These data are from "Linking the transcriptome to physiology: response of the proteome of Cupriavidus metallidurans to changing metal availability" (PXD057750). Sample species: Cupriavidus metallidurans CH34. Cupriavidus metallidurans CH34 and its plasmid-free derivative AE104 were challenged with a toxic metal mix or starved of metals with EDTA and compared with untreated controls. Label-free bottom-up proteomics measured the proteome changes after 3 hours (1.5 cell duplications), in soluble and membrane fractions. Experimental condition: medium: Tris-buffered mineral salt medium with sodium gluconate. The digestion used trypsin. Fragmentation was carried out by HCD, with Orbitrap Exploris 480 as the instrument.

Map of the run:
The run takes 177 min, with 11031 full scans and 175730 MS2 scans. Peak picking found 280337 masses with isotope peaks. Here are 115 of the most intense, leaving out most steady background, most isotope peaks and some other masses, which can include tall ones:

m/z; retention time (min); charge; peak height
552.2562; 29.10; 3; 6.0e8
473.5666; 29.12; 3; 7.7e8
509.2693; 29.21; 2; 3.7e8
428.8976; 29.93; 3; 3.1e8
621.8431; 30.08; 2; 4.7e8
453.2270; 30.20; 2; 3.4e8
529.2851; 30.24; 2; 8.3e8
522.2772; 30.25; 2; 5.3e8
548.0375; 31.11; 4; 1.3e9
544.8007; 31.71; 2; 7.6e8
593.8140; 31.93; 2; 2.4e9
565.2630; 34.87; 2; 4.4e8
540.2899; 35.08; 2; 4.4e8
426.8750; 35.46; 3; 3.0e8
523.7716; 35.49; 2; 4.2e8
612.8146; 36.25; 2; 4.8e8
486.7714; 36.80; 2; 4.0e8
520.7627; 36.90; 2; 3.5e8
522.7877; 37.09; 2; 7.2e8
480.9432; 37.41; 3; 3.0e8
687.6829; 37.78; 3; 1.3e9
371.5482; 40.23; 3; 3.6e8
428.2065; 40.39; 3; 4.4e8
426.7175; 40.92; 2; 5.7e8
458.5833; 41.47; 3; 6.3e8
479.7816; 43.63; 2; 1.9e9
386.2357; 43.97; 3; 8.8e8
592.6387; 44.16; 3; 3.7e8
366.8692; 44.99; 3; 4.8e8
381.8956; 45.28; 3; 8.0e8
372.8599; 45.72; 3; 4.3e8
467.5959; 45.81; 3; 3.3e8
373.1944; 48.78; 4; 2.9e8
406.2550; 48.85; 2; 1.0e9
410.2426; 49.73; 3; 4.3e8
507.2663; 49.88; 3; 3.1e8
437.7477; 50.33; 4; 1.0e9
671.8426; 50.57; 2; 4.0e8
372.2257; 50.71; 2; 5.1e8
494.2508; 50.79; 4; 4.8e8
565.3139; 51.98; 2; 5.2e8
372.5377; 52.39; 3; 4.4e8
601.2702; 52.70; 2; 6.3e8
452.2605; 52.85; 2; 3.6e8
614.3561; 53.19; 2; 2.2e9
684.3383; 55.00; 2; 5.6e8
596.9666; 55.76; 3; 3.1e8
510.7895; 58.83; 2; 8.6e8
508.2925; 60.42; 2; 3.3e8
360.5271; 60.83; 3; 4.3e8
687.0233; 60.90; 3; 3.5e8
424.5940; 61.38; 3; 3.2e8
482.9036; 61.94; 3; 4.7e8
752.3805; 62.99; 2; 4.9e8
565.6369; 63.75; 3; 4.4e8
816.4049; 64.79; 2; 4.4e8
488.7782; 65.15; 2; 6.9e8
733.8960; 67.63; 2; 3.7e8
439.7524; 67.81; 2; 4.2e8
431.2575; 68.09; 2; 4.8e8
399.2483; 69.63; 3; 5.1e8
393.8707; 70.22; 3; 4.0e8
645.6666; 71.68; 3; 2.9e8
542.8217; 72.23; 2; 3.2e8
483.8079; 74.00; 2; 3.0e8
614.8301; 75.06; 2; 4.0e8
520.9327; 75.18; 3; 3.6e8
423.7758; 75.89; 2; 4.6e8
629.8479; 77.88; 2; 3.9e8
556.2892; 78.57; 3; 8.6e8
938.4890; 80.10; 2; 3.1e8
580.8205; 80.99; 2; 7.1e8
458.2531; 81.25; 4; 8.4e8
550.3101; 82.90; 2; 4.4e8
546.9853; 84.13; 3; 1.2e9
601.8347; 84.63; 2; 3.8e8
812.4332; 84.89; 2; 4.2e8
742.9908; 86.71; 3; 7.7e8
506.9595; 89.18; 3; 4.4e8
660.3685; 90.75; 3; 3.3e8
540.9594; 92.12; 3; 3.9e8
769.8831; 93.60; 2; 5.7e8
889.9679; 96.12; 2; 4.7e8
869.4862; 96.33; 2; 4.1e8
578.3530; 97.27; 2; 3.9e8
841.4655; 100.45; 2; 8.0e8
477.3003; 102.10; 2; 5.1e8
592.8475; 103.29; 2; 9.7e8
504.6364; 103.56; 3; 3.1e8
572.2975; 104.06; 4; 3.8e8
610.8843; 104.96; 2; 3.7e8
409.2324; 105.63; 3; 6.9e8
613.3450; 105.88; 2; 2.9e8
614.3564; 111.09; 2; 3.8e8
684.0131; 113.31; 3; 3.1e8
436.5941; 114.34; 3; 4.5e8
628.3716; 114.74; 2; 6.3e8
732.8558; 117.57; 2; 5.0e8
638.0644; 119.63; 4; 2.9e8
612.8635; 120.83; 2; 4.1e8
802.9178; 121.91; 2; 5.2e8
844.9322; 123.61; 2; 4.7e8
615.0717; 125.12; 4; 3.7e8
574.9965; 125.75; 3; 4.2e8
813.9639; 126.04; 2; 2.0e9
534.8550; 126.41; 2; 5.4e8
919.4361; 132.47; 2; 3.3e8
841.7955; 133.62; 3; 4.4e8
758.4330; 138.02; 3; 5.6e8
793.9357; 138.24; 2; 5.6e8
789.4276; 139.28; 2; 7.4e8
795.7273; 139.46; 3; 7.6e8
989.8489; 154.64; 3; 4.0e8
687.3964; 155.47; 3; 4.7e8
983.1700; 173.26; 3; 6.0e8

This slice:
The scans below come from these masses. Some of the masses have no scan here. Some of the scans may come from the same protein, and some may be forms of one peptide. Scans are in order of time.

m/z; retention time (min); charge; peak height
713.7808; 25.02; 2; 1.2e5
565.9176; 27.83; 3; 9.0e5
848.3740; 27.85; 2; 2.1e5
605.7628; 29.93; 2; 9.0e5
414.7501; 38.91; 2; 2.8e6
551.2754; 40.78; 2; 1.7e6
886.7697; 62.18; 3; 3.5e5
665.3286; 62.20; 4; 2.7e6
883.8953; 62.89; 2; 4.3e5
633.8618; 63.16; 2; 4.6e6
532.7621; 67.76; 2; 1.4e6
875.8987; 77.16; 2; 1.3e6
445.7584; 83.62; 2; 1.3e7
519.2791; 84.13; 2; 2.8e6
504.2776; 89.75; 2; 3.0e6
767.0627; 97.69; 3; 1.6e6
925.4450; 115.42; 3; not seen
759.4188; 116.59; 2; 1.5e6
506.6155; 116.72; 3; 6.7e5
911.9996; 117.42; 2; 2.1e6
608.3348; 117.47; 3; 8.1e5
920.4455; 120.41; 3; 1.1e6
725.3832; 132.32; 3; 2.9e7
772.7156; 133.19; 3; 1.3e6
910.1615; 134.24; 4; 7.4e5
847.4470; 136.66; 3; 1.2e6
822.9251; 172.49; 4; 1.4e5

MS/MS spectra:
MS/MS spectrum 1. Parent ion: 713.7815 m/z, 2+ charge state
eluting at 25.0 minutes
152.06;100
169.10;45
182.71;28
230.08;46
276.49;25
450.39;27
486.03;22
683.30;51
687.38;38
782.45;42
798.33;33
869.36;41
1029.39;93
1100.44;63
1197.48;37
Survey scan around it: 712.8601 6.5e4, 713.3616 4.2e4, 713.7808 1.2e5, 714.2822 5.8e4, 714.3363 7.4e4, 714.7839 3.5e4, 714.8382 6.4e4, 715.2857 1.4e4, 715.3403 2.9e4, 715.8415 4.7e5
Peptide call: DNPAC(cam)ADSEYER
Conf.: secure, 99%
Source protein: Phosphoribosylformylglycinamidine synthase (purL, Q1LM77)
Fragment matches:
* 169.10 = int. PA
* 230.08 = b2
* 683.30 = y5
* 798.33 = y6
* 869.36 = y7
* 1029.39 = y8
* 1100.44 = y9
* 1197.48 = y10

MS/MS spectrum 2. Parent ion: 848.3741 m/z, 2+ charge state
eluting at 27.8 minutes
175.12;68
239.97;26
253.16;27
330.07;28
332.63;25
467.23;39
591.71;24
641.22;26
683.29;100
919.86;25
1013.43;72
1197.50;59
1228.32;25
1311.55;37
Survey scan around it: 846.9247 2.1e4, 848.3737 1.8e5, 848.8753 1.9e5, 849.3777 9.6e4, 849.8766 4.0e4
Peptide call: LRDNPAC(cam)ADSEYER
Conf.: probable, 90%
Source protein: Phosphoribosylformylglycinamidine synthase (purL, Q1LM77)
Fragment matches:
* 175.12 = y1
* 253.16 = b2-NH3
* 467.23 = y3
* 683.29 = y5
* 1013.43 = b9
* 1197.50 = y10
* 1311.55 = y11

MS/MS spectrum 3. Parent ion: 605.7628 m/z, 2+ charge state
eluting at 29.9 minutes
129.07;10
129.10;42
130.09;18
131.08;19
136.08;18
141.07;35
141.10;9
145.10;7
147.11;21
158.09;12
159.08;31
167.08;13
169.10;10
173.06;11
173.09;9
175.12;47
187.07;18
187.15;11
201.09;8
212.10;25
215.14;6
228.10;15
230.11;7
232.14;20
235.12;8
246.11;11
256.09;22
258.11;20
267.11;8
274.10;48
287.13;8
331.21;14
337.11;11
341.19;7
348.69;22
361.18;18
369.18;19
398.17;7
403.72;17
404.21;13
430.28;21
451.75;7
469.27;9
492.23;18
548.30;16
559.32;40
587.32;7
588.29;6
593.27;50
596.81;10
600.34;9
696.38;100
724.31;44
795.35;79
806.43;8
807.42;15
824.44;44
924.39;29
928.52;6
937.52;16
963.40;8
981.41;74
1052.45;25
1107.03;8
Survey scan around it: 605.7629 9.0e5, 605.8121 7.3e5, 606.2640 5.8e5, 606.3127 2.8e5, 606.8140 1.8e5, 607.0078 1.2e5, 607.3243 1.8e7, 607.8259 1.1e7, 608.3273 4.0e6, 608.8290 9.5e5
Peptide call: GTAGEAMTMGER
Conf.: secure, 99%
Source protein: Phosphoribosylformylglycinamidine synthase (purL, Q1LM77)
Fragment matches:
* 129.07 = int. AG
* 131.08 = a2
* 141.07 = b2-H2O
* 145.10 = int. TA-CO
* 158.09 = y1-NH3
* 159.08 = b2
* 173.09 = int. TA
* 175.12 = y1
* 187.07 = int. GE
* 201.09 = int. EA
* 212.10 = b3-H2O
* 230.11 = b3
* 258.11 = int. AGE
* 287.13 = b4
* 361.18 = y3
* 398.17 = b5-H2O
* 492.23 = y4
* 593.27 = y5
* 724.31 = y6
* 795.35 = y7
* 924.39 = y8
* 963.40 = y9-H2O
* 981.41 = y9
* 1052.45 = y10

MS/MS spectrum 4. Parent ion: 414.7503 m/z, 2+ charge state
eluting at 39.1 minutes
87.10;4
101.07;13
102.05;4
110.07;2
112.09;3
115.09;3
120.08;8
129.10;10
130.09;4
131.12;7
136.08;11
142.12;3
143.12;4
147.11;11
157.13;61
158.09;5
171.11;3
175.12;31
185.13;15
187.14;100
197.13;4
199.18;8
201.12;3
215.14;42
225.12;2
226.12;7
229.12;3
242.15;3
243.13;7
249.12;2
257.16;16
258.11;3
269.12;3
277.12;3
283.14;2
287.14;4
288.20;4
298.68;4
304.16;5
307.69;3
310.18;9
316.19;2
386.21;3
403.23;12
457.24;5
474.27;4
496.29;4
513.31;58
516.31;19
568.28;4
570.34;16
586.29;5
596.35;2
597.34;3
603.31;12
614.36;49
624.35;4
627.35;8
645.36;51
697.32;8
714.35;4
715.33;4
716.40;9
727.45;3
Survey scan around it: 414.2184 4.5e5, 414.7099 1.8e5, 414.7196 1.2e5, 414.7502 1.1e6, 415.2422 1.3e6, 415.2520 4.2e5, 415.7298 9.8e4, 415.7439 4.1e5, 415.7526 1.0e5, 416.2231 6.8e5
Peptide call: TLTPQLR
Conf.: secure, 98%
Source protein: Phosphoribosylformylglycinamidine synthase (purL, Q1LM77)
Fragment matches:
* 101.07 = imm Q
* 112.09 = imm R-NH3
* 158.09 = y1-NH3
* 175.12 = y1
* 187.14 = a2
* 197.13 = b2-H2O
* 215.14 = b2
* 226.12 = int. PQ
* 242.15 = int. QL
* 257.16 = y4++
* 288.20 = y2
* 298.68 = y5-H2O++
* 307.69 = y5++
* 316.19 = b3
* 496.29 = y4-NH3
* 513.31 = y4
* 596.35 = y5-H2O
* 597.34 = y5-NH3
* 614.36 = y5
* 727.45 = y6

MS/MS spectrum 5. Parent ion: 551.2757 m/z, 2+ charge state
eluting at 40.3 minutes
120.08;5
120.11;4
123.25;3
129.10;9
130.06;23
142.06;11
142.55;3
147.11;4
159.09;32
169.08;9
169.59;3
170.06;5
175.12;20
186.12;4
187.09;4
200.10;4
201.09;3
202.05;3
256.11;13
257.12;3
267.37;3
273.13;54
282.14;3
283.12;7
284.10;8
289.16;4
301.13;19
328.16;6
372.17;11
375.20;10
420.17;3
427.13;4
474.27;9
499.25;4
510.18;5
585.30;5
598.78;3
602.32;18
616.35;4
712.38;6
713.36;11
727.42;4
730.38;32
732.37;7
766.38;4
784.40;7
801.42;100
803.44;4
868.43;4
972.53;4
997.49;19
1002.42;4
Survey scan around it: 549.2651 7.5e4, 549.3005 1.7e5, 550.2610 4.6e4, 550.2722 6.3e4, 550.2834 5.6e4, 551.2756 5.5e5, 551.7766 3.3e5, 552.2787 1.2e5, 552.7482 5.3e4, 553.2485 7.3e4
Peptide call: NWAQQVAER
Conf.: secure, 99%
Source protein: Phosphoribosylformylglycinamidine synthase (purL, Q1LM77)
Fragment matches:
* 159.09 = imm W
* 175.12 = y1
* 200.10 = int. AQ
* 273.13 = a2
* 283.12 = b2-H2O
* 284.10 = b2-NH3
* 301.13 = b2
* 328.16 = int. AQQ
* 372.17 = b3
* 375.20 = y3
* 474.27 = y4
* 585.30 = y5-NH3
* 602.32 = y5
* 713.36 = y6-NH3
* 730.38 = y6
* 801.42 = y7

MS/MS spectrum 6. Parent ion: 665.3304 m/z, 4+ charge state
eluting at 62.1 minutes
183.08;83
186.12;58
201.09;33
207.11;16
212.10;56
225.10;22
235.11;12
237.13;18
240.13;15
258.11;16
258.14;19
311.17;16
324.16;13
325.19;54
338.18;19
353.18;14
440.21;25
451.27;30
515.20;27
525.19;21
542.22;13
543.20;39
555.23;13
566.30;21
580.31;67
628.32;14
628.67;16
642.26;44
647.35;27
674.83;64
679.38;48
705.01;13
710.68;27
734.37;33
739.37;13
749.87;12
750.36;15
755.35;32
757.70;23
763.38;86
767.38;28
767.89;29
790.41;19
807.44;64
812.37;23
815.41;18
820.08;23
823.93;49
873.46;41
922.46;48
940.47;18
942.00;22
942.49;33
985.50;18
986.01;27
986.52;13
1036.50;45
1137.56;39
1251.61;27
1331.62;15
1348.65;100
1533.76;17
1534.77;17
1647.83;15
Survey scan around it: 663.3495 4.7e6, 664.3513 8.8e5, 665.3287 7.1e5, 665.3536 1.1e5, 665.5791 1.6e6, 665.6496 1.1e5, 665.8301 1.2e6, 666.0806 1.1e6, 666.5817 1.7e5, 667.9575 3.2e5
Peptide call: EAGLSAC(cam)SHVIGKPNTNDQVEIYR
Conf.: secure, 99%
Source protein: Phosphoribosylformylglycinamidine synthase (purL, Q1LM77)
Fragment matches:
* 183.08 = b2-H2O
* 186.12 = int. GK
* 201.09 = b2
* 212.10 = int. PN
* 225.10 = int. SH
* 237.13 = int. HV
* 240.13 = int. GLS-H2O
* 258.11 = b3
* 258.14 = int. GLS
* 324.16 = int. SHV
* 338.18 = y2
* 353.18 = b4-H2O
* 440.21 = b5-H2O
* 451.27 = y3
* 542.22 = int. PNTND
* 580.31 = y4
* 628.32 = y16+++
* 674.83 = y11++
* 679.38 = y5
* 710.68 = y18+++
* 734.37 = y19+++
* 763.38 = y20+++
* 767.38 = y13++
* 767.89 = y13++ 13C
* 790.41 = y6-NH3
* 807.44 = y6
* 815.41 = y14-NH3++
* 820.08 = y22+++
* 823.93 = y14++
* 873.46 = y15++
* 922.46 = y7
* 942.00 = y16++
* 942.49 = y16++ 13C
* 985.50 = y17++
* 986.01 = y17++ 13C
* 1036.50 = y8
* 1137.56 = y9
* 1251.61 = y10
* 1331.62 = y11-NH3
* 1348.65 = y11
* 1533.76 = y13
* 1534.77 = y13 13C

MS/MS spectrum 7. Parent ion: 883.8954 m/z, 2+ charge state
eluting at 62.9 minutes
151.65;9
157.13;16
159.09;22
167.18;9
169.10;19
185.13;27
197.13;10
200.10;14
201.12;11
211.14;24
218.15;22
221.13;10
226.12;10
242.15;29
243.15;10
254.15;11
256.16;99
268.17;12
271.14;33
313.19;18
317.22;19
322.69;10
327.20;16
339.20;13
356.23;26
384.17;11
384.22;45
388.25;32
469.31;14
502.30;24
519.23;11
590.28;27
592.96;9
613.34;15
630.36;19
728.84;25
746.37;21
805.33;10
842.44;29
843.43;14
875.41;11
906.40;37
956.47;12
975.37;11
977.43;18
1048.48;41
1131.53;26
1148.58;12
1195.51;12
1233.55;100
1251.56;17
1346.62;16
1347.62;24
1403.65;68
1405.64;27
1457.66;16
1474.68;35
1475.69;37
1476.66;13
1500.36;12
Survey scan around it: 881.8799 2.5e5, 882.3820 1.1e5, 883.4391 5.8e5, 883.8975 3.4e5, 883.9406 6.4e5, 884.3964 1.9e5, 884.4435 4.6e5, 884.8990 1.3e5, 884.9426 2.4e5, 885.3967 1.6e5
Peptide call: LSANWM(ox)AAC(cam)GVAGEDAK
Conf.: secure, 99%
Source protein: Phosphoribosylformylglycinamidine synthase (purL, Q1LM77)
Fragment matches:
* 159.09 = imm W
* 201.12 = b2
* 218.15 = y2
* 254.15 = b3-H2O
* 519.23 = y5
* 590.28 = y6
* 746.37 = y8
* 906.40 = y9
* 977.43 = y10
* 1048.48 = y11
* 1195.51 = y12

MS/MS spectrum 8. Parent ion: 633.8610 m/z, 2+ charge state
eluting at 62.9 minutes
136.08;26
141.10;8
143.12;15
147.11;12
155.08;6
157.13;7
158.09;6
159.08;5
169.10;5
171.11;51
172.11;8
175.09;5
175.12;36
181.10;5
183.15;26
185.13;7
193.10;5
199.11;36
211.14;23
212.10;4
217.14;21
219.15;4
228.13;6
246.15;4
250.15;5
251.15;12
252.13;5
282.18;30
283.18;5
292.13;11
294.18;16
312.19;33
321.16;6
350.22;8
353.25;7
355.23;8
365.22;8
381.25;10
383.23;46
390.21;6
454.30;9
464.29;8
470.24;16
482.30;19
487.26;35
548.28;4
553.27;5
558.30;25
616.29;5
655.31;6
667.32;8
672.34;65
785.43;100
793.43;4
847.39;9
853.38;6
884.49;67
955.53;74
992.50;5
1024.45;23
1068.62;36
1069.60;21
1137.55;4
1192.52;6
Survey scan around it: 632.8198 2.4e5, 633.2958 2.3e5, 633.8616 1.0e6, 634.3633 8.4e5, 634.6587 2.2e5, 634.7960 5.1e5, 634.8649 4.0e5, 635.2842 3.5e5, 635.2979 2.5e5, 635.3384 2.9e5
Peptide call: TPLAVINAPASGR
Conf.: secure, 99%
Source protein: Phosphoribosylformylglycinamidine synthase (purL, Q1LM77)
Fragment matches:
* 141.10 = int. AP-CO
* 157.13 = int. LA-CO
* 158.09 = y1-NH3
* 159.08 = int. AS
* 169.10 = int. AP
* 171.11 = a2
* 172.11 = a2 13C
* 175.12 = y1
* 181.10 = b2-H2O
* 183.15 = int. PL-CO
* 185.13 = int. LA
* 199.11 = b2
* 211.14 = int. PL
* 228.13 = int. IN
* 282.18 = int. PLA
* 294.18 = b3-H2O
* 312.19 = b3
* 355.23 = a4
* 365.22 = b4-H2O
* 381.25 = int. PLAV
* 383.23 = b4
* 390.21 = y4
* 454.30 = a5
* 464.29 = b5-H2O
* 470.24 = y5-NH3
* 482.30 = b5
* 487.26 = y5
* 558.30 = y6
* 655.31 = y7-NH3
* 672.34 = y7
* 785.43 = y8
* 884.49 = y9
* 955.53 = y10
* 1068.62 = y11

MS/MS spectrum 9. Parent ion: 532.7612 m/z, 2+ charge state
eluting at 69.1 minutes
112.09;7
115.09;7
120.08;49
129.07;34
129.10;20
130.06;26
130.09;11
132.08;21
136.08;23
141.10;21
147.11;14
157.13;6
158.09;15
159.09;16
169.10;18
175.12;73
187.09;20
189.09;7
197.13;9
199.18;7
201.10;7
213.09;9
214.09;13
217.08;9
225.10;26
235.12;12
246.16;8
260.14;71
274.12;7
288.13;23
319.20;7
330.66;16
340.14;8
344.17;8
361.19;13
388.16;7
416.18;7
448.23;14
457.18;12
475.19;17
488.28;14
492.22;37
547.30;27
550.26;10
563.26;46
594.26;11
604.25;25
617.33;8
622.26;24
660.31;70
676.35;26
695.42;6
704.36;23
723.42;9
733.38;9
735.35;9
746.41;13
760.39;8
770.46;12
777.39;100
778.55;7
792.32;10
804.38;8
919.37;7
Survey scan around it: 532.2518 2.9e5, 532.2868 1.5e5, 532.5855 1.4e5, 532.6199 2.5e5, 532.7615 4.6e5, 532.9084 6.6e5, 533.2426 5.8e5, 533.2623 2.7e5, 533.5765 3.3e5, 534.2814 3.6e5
Peptide call: TWTEVSWR
Conf.: probable, 90%
Source protein: Phosphoribosylformylglycinamidine synthase (purL, Q1LM77)
Fragment matches:
* 112.09 = imm R-NH3
* 158.09 = y1-NH3
* 159.09 = imm W
* 175.12 = y1
* 260.14 = a2
* 288.13 = b2
* 361.19 = a3
* 448.23 = y3
* 547.30 = y4
* 676.35 = y5
* 777.39 = y6

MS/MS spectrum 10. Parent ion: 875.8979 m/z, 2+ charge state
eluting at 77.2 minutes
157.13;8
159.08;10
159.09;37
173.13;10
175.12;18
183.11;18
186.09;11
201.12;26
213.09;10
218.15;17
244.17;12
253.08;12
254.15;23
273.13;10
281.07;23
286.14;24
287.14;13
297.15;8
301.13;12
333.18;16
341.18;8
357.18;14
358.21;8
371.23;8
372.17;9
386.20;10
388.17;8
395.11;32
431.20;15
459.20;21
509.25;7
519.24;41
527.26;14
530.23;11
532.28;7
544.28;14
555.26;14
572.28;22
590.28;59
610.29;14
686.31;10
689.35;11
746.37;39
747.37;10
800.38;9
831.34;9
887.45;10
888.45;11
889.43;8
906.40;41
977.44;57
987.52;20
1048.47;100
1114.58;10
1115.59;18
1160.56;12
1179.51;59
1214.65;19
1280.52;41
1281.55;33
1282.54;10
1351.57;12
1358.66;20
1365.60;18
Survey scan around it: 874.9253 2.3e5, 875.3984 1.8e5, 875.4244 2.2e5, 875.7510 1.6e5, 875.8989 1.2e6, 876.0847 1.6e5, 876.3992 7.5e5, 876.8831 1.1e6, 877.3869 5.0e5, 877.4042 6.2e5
Compared with scan 7, this peptide measures about 15.99 Da lighter. Shared peaks include that scan's b2, y2, y5, y6, y8, y9, y10 and y11. Shifted by that mass: scan 7's y12 to 1179.51.
Peptide call: LSANWMAAC(cam)GVAGEDAK
Conf.: secure, 99%
Source protein: Phosphoribosylformylglycinamidine synthase (purL, Q1LM77)
Fragment matches:
* 159.08 = int. SA
* 159.09 = imm W
* 173.13 = a2
* 183.11 = b2-H2O
* 186.09 = int. AN
* 201.12 = b2
* 218.15 = y2
* 244.17 = a3
* 254.15 = b3-H2O
* 301.13 = int. NW
* 333.18 = y3
* 357.18 = int. VAGE
* 358.21 = a4
* 372.17 = int. ANW
* 386.20 = b4
* 388.17 = int. AC(cam)GV
* 519.24 = y5
* 555.26 = b5-NH3
* 572.28 = b5
* 590.28 = y6
* 686.31 = b6-NH3
* 689.35 = y7
* 746.37 = y8
* 906.40 = y9
* 977.44 = y10
* 1048.47 = y11
* 1179.51 = y12
* 1365.60 = y13

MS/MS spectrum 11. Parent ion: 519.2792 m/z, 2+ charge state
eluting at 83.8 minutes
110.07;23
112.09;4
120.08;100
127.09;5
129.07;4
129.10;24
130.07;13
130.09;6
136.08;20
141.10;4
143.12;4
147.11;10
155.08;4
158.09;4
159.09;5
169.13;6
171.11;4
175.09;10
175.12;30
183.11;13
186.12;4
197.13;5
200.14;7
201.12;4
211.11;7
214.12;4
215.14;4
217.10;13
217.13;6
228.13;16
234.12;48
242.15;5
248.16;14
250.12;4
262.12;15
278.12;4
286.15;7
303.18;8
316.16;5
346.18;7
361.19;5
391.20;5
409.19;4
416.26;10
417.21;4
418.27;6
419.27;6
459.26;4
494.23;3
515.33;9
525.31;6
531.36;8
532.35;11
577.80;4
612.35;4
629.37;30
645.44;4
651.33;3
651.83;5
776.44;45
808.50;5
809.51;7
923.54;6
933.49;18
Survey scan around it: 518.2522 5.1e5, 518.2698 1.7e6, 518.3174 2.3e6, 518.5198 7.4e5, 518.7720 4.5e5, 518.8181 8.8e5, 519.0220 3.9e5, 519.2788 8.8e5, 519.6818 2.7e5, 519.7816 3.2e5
Peptide call: NFFNVIQR
Conf.: secure, 99%
Source protein: Phosphoribosylformylglycinamidine synthase (purL, Q1LM77)
Fragment matches:
* 112.09 = imm R-NH3
* 120.08 = imm F
* 158.09 = y1-NH3
* 175.12 = y1
* 186.12 = int. NV-CO
* 214.12 = int. NV
* 234.12 = a2
* 242.15 = int. IQ
* 262.12 = b2
* 286.15 = y2-NH3
* 303.18 = y2
* 409.19 = b3
* 416.26 = y3
* 515.33 = y4
* 612.35 = y5-NH3
* 629.37 = y5
* 776.44 = y6

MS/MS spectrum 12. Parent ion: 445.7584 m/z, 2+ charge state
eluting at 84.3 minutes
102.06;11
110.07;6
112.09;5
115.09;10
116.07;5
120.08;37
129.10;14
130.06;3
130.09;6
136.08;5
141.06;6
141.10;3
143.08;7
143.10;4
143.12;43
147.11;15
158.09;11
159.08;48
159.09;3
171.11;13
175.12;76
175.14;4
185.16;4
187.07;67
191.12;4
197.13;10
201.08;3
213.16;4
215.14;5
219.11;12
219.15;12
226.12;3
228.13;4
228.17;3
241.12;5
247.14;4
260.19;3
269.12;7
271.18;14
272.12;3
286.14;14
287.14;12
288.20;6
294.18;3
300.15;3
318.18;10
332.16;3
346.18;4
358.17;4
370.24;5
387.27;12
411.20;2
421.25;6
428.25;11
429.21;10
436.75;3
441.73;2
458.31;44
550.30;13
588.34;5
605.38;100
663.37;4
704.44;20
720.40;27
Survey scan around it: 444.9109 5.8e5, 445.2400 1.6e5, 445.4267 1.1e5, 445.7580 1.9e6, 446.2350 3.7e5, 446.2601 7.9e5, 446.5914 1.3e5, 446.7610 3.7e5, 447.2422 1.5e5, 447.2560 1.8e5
Peptide call: DAVFAVLR
Conf.: secure, 99%
Source protein: Phosphoribosylformylglycinamidine synthase (purL, Q1LM77)
Fragment matches:
* 112.09 = imm R-NH3
* 120.08 = imm F
* 143.12 = int. AV-CO
* 158.09 = y1-NH3
* 159.08 = a2
* 171.11 = int. AV
* 175.12 = y1
* 185.16 = int. VL-CO
* 187.07 = b2
* 191.12 = int. FA-CO
* 213.16 = int. VL
* 219.11 = int. FA
* 219.15 = int. VF-CO
* 247.14 = int. VF
* 271.18 = y2-NH3
* 286.14 = b3
* 288.20 = y2
* 318.18 = int. AVF
* 370.24 = y3-NH3
* 387.27 = y3
* 436.75 = precursor-H2O++
* 458.31 = y4
* 605.38 = y5
* 704.44 = y6

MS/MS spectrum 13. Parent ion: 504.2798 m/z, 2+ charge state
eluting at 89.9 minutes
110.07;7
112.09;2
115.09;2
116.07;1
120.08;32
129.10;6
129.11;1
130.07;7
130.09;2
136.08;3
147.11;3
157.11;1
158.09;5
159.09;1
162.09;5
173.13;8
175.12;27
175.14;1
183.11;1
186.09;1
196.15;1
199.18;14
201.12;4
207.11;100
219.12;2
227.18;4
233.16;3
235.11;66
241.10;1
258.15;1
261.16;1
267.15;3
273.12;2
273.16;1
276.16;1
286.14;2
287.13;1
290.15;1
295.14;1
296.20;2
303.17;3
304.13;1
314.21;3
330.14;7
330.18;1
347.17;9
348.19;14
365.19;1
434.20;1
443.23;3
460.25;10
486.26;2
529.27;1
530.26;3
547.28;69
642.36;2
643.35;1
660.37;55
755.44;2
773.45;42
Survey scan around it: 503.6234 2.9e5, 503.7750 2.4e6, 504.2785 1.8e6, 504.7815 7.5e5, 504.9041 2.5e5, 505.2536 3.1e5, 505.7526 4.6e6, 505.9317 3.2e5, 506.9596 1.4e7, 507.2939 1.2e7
Peptide call: SFLISIGDR
Conf.: secure, 99%
Source protein: Phosphoribosylformylglycinamidine synthase (purL, Q1LM77)
Fragment matches:
* 112.09 = imm R-NH3
* 120.08 = imm F
* 129.11 = imm R
* 157.11 = y1-H2O
* 158.09 = y1-NH3
* 173.13 = int. IS-CO
* 175.12 = y1
* 183.11 = int. IS-H2O
* 199.18 = int. LI-CO
* 201.12 = int. IS
* 207.11 = a2
* 227.18 = int. LI
* 233.16 = int. FL-CO
* 235.11 = b2
* 258.15 = int. SIG
* 261.16 = int. FL
* 273.12 = y2-NH3
* 286.14 = int. IGD
* 290.15 = y2
* 296.20 = int. LIS-H2O
* 314.21 = int. LIS
* 330.14 = y3-NH3
* 330.18 = b3-H2O
* 347.17 = y3
* 348.19 = b3
* 443.23 = y4-NH3
* 460.25 = y4
* 529.27 = y5-H2O
* 530.26 = y5-NH3
* 547.28 = y5
* 642.36 = y6-H2O
* 660.37 = y6
* 755.44 = y7-H2O
* 773.45 = y7

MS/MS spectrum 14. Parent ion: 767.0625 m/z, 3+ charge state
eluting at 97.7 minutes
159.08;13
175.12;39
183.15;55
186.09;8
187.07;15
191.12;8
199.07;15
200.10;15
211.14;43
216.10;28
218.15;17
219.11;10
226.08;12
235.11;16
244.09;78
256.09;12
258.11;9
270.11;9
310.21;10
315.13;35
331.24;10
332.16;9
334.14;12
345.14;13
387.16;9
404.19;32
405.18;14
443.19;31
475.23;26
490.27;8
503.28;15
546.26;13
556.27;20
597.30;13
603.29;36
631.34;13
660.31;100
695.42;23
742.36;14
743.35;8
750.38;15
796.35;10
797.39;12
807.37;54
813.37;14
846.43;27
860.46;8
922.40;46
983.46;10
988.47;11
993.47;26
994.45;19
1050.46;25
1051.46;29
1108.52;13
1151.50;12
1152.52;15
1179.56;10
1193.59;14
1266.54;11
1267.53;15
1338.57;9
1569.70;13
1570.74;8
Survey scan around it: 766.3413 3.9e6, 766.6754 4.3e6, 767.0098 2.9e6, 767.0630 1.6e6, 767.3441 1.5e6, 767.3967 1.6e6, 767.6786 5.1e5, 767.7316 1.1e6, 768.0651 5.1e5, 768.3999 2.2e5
Peptide call: IPIVVAHGEGFADFSQQGDIAK
Conf.: probable, 90%
Source protein: Phosphoribosylformylglycinamidine synthase (purL, Q1LM77)
Fragment matches:
* 183.15 = a2
* 211.14 = b2
* 218.15 = y2
* 331.24 = y3
* 503.28 = y5
* 546.26 = y10-NH3++
* 631.34 = y6
* 846.43 = y8
* 988.47 = y19++
* 1108.52 = y10
* 1179.56 = y11
* 1569.70 = y15
Looks chimeric with: NEAQIADAFADTGADFGGAAGGDR (3+), giving y1 175.12, b2 244.09, b3 315.13, y4 404.19, b4 443.19, y5 475.23, b5 556.27, y7 603.29, y8 660.31, y9 807.37, b8 813.37, y10 922.40, y12 1050.46, y13 1151.50, y14 1266.54

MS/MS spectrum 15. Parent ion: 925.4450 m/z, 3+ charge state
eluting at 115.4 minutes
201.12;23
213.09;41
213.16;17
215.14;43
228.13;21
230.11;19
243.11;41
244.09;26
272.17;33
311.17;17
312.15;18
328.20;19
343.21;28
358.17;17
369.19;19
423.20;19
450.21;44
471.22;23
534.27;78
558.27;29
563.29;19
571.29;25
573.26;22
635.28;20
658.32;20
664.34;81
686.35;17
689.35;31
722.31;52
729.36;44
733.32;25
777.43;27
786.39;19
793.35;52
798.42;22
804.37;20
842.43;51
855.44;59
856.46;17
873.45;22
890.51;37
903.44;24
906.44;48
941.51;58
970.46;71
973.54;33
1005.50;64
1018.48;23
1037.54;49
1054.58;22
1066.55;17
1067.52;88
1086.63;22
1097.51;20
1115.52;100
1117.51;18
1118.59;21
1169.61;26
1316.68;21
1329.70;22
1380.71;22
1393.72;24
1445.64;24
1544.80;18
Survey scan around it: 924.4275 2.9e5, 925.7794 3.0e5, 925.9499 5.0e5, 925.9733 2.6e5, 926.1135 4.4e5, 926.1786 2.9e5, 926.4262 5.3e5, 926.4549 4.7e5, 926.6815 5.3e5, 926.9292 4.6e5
Peptide call: M(ox)GGSILAQVTQQVGDSAPDVDNAEDLK
Conf.: probable, 90%
Source protein: Phosphoribosylformylglycinamidine synthase (purL, Q1LM77)
Fragment matches:
* 558.27 = y10++
* 689.35 = y6
* 804.37 = y7
* 855.44 = b9-H2O
* 873.45 = b9
* 903.44 = y8
* 1018.48 = y9
* 1097.51 = y10-H2O
* 1115.52 = y10
* 1329.70 = b13
* 1445.64 = y14
Looks chimeric with: EISQDQIM(ox)LITLGSMR (2+), giving y4 450.21, y6 664.34, y7 777.43, y8 890.51, y12 1393.72

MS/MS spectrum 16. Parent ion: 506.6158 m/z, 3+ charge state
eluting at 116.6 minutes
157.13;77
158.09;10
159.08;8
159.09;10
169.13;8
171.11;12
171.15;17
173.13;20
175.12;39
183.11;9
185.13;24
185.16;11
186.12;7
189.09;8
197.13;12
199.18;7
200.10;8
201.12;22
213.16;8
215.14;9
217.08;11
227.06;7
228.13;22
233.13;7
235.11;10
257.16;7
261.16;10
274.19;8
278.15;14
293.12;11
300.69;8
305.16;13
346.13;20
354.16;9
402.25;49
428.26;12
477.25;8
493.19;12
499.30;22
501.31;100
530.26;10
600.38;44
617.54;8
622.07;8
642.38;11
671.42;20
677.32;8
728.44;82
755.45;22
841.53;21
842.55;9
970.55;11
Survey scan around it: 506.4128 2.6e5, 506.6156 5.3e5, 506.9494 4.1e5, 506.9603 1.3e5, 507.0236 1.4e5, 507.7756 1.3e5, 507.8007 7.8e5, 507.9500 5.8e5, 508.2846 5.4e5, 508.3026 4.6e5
Peptide call: ALFSEELGAVVQVR
Conf.: secure, 99%
Source protein: Phosphoribosylformylglycinamidine synthase (purL, Q1LM77)
Fragment matches:
* 157.13 = a2
* 158.09 = y1-NH3
* 171.11 = int. LG
* 175.12 = y1
* 185.13 = b2
* 189.09 = int. SE-CO
* 217.08 = int. SE
* 228.13 = int. VQ
* 235.11 = int. FS
* 257.16 = y2-NH3
* 261.16 = int. LF
* 274.19 = y2
* 300.69 = y5++
* 402.25 = y3
* 501.31 = y4
* 530.26 = b5-H2O
* 600.38 = y5
* 671.42 = y6
* 677.32 = b6
* 728.44 = y7
* 841.53 = y8

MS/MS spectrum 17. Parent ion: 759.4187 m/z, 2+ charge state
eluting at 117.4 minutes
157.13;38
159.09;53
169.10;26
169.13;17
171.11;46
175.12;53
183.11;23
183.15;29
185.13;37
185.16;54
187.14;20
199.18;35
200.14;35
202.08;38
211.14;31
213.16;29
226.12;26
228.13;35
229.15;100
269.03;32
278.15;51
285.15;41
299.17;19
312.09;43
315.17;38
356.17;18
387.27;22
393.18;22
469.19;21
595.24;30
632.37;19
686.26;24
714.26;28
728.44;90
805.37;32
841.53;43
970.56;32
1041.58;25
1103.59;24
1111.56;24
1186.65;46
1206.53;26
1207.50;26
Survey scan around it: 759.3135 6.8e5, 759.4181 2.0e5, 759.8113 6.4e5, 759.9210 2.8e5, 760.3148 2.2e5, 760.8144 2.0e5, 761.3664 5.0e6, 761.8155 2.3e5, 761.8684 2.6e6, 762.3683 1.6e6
Same neutral mass as scan 16, at another charge. Shared peaks include scan 16's b2, y1, y7 and y8.
Peptide call: ALFSEELGAVVQVR
Conf.: probable, 90%
Source protein: Phosphoribosylformylglycinamidine synthase (purL, Q1LM77)
Fragment matches:
* 157.13 = a2
* 175.12 = y1
* 185.13 = b2
* 228.13 = int. GAV
* 728.44 = y7
* 841.53 = y8
* 970.56 = y9
* 1186.65 = y11

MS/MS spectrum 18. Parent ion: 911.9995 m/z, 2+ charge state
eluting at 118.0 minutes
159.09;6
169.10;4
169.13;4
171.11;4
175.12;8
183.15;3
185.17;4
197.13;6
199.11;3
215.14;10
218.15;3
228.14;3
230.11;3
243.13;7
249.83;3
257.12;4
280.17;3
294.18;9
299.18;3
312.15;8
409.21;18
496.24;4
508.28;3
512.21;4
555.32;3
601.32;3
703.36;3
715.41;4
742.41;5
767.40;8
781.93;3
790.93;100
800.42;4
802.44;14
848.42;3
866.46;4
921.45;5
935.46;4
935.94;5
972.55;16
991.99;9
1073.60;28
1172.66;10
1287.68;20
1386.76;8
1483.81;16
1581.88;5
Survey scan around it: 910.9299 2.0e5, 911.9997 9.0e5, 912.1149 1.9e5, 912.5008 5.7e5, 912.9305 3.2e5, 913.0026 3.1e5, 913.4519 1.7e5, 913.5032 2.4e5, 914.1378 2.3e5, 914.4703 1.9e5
Peptide call: ELPPVDVTGISLEQAVR
Conf.: secure, 99%
Source protein: Phosphoribosylformylglycinamidine synthase (purL, Q1LM77)
Fragment matches:
* 169.13 = int. PV-CO
* 171.11 = int. GI
* 175.12 = y1
* 197.13 = int. PV
* 215.14 = a2
* 243.13 = b2
* 294.18 = int. PPV
* 312.15 = int. PVD
* 409.21 = int. PPVD
* 508.28 = int. PPVDV
* 715.41 = y6
* 742.41 = y14++
* 781.93 = y15-H2O++
* 790.93 = y15++
* 802.44 = y7
* 972.55 = y9
* 1073.60 = y10
* 1172.66 = y11
* 1287.68 = y12
* 1386.76 = y13
* 1483.81 = y14

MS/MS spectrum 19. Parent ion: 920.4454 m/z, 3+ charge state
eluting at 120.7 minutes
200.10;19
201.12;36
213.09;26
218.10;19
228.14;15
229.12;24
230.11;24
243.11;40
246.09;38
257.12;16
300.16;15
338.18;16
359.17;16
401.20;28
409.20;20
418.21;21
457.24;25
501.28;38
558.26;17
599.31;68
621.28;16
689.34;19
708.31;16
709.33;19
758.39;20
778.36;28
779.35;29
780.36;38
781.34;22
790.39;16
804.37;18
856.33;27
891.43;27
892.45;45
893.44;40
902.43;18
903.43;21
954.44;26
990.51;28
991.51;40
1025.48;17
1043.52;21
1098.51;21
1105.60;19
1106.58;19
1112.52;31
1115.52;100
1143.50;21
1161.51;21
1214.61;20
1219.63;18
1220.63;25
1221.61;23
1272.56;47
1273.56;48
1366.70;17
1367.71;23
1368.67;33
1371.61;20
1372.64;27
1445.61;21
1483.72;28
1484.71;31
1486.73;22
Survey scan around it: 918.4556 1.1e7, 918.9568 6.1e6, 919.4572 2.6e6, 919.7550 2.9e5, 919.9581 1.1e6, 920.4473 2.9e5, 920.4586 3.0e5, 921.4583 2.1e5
Peptide call: MGGSILAQVTQQVGDSAPDVDNAEDLK with an M+1 precursor
Conf.: probable, 90%
Source protein: Phosphoribosylformylglycinamidine synthase (purL, Q1LM77)
Fragment matches:
* 218.10 = a3
* 246.09 = b3
* 558.26 = y10++
* 689.34 = y6
* 758.39 = b8
* 804.37 = y7
* 903.43 = y8
* 1098.51 = y10-NH3
* 1115.52 = y10
* 1214.61 = b12
* 1371.61 = y13-NH3
* 1445.61 = y14

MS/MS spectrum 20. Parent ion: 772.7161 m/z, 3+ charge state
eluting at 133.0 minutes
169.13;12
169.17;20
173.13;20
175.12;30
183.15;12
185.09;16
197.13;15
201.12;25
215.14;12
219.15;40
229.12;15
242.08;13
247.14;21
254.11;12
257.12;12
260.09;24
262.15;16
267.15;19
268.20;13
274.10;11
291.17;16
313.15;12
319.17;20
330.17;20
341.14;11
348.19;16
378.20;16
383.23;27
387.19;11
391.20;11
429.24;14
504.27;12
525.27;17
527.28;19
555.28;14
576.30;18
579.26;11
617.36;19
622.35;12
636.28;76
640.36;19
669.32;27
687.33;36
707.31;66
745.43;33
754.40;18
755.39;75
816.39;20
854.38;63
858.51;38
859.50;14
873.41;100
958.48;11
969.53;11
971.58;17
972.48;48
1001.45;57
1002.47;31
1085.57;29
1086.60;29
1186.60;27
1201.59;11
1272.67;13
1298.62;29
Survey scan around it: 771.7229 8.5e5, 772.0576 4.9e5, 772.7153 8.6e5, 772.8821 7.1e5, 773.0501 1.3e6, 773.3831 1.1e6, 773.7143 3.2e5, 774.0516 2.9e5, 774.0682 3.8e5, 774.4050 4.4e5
Peptide call: FVTVEVQQSPSIFFAGMEGSR
Conf.: secure, 99%
Source protein: Phosphoribosylformylglycinamidine synthase (purL, Q1LM77)
Fragment matches:
* 175.12 = y1
* 219.15 = a2
* 247.14 = b2
* 262.15 = y2
* 274.10 = int. EGS
* 313.15 = int. QSP
* 319.17 = y3
* 348.19 = b3
* 576.30 = b5
* 579.26 = y5
* 636.28 = y6
* 707.31 = y7
* 854.38 = y8
* 1001.45 = y9
* 1298.62 = y12
Looks chimeric with: GDSVTLVGFGSFSSGK (2+), giving b3 260.09, y3 291.17, y4 378.20, y5 525.27, y7 669.32, y8 816.39, y9 873.41, y10 972.48, y11 1085.57, y12 1186.60

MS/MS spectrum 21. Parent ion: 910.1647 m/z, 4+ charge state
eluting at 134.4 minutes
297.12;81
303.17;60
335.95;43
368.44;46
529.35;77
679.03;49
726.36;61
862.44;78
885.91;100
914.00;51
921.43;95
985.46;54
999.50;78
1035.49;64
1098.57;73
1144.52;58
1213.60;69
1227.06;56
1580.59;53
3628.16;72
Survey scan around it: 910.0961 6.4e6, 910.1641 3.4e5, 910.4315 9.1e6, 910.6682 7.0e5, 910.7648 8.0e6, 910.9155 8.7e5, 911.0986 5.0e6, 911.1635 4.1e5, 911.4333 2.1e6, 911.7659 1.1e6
Peptide call: EQGVNSQIEMAYSMDLAGFDTHDVHMSDLIAGR
Conf.: probable, 90%
Source protein: Phosphoribosylformylglycinamidine synthase (purL, Q1LM77)
Fragment matches:
* 297.12 = b3-H2O
* 303.17 = y3
* 529.35 = y5
* 726.36 = y13++
* 862.44 = y8
* 885.91 = y16++
* 921.43 = y17++
* 985.46 = b9
* 999.50 = y9
* 1035.49 = y19++
* 1098.57 = y10
* 1144.52 = y21++
* 1213.60 = y11

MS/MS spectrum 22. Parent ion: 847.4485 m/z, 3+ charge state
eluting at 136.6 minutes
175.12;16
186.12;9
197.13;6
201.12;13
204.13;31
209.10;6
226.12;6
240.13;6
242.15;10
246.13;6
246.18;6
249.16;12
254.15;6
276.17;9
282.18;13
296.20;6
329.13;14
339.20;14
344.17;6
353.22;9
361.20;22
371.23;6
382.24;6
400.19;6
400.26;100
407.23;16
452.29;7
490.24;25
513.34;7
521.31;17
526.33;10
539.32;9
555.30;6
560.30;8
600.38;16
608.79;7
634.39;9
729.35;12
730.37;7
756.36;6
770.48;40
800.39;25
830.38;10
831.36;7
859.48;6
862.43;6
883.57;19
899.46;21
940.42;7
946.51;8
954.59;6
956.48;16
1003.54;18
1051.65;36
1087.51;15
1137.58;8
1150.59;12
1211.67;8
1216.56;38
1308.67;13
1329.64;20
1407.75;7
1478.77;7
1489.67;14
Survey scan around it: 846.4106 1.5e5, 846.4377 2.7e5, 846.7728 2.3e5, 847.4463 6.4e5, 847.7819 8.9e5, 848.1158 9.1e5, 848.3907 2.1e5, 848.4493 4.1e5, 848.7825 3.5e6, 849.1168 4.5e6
Peptide call: LYDTVHAVGMELC(cam)PALGISIPVGK
Conf.: secure, 99%
Source protein: Phosphoribosylformylglycinamidine synthase (purL, Q1LM77)
Fragment matches:
* 186.12 = y2-H2O
* 197.13 = int. PV
* 201.12 = int. TV
* 204.13 = y2
* 209.10 = int. HA
* 242.15 = int. ALG
* 249.16 = a2
* 254.15 = int. PVG
* 282.18 = int. PAL
* 329.13 = int. C(cam)PA
* 339.20 = int. PALG
* 371.23 = int. LGIS
* 382.24 = y4-H2O
* 400.26 = y4
* 452.29 = int. PALGI
* 513.34 = y5
* 526.33 = y11++
* 539.32 = int. PALGIS
* 600.38 = y6
* 608.79 = b11++
* 729.35 = b6
* 770.48 = y8
* 800.39 = b7
* 883.57 = y9
* 899.46 = b8
* 954.59 = y10
* 956.48 = b9
* 1051.65 = y11
* 1087.51 = b10
* 1211.67 = y12
* 1216.56 = b11
* 1329.64 = b12
* 1489.67 = b13

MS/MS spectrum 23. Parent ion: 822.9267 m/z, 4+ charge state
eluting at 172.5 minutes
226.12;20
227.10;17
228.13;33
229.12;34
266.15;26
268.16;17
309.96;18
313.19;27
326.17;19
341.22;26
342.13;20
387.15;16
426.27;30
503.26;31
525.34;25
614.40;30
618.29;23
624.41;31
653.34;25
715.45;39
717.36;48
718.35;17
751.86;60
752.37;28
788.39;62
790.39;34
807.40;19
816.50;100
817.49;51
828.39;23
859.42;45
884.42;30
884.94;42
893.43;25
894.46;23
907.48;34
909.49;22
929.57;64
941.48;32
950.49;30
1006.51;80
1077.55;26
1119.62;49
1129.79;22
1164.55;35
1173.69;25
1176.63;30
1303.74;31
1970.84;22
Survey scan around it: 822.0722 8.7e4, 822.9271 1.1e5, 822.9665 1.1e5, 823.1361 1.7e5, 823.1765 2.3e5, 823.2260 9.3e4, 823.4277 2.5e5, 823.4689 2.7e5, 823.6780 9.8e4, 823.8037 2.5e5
Peptide call: TKWSDADGDKEVVAPVSLIISAFAAVDDVNR
Conf.: probable, 90%
Source protein: Phosphoribosylformylglycinamidine synthase (purL, Q1LM77)
Fragment matches:
* 268.16 = int. VAP
* 503.26 = b4
* 618.29 = b5
* 717.36 = y6
* 751.86 = b14++
* 788.39 = y7
* 859.42 = y8
* 884.42 = b17-H2O++
* 893.43 = b17++
* 941.48 = b18-NH3++
* 1006.51 = y9
* 1077.55 = y10
* 1164.55 = y11
Looks chimeric with: VVAAALVSPEDEIMLITTGGVLIR (3+), giving b4 341.22, b6 525.34, y6 614.40, b7 624.41, y7 715.45, y9 929.57

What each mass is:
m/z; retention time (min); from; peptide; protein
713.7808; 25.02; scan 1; DNPAC(cam)ADSEYER; purL
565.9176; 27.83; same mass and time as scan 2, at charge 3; LRDNPAC(cam)ADSEYER; purL
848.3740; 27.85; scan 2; LRDNPAC(cam)ADSEYER; purL
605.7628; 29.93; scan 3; GTAGEAMTMGER; purL
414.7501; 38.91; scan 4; TLTPQLR; purL
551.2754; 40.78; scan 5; NWAQQVAER; purL
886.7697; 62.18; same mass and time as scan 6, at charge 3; EAGLSAC(cam)SHVIGKPNTNDQVEIYR; purL
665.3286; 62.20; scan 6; EAGLSAC(cam)SHVIGKPNTNDQVEIYR; purL
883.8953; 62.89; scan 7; LSANWM(ox)AAC(cam)GVAGEDAK; purL
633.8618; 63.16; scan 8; TPLAVINAPASGR; purL
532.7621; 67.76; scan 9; TWTEVSWR; purL
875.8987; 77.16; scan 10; LSANWMAAC(cam)GVAGEDAK; purL
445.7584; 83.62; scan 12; DAVFAVLR; purL
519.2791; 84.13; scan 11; NFFNVIQR; purL
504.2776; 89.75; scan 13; SFLISIGDR; purL
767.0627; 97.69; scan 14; IPIVVAHGEGFADFSQQGDIAK; purL
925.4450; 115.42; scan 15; M(ox)GGSILAQVTQQVGDSAPDVDNAEDLK; purL
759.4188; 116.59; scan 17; ALFSEELGAVVQVR; purL
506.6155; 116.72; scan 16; ALFSEELGAVVQVR; purL
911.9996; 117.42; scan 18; ELPPVDVTGISLEQAVR; purL
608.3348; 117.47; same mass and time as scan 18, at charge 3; ELPPVDVTGISLEQAVR; purL
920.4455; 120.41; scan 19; MGGSILAQVTQQVGDSAPDVDNAEDLK with an M+1 precursor; purL
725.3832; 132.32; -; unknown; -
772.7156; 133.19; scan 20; FVTVEVQQSPSIFFAGMEGSR; purL
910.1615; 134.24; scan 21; EQGVNSQIEMAYSMDLAGFDTHDVHMSDLIAGR; purL
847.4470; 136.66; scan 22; LYDTVHAVGMELC(cam)PALGISIPVGK; purL
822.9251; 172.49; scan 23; TKWSDADGDKEVVAPVSLIISAFAAVDDVNR; purL

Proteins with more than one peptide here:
- Scans 1, 2, 3, 4, 5, 6, 7, 8, 9, 10, 11, 12, 13, 14, 15, 16, 17, 18, 19, 20, 21, 22 and 23: 20 peptides of Phosphoribosylformylglycinamidine synthase (purL, Q1LM77). These scans cover residues 649-665, 677-685, 716-740, 763-803, 810-847, 867-901, 956-964, 972-985, 990-1021, 1037-1044, 1048-1061, 1100-1132 and 1222-1264 of its 1348 residues.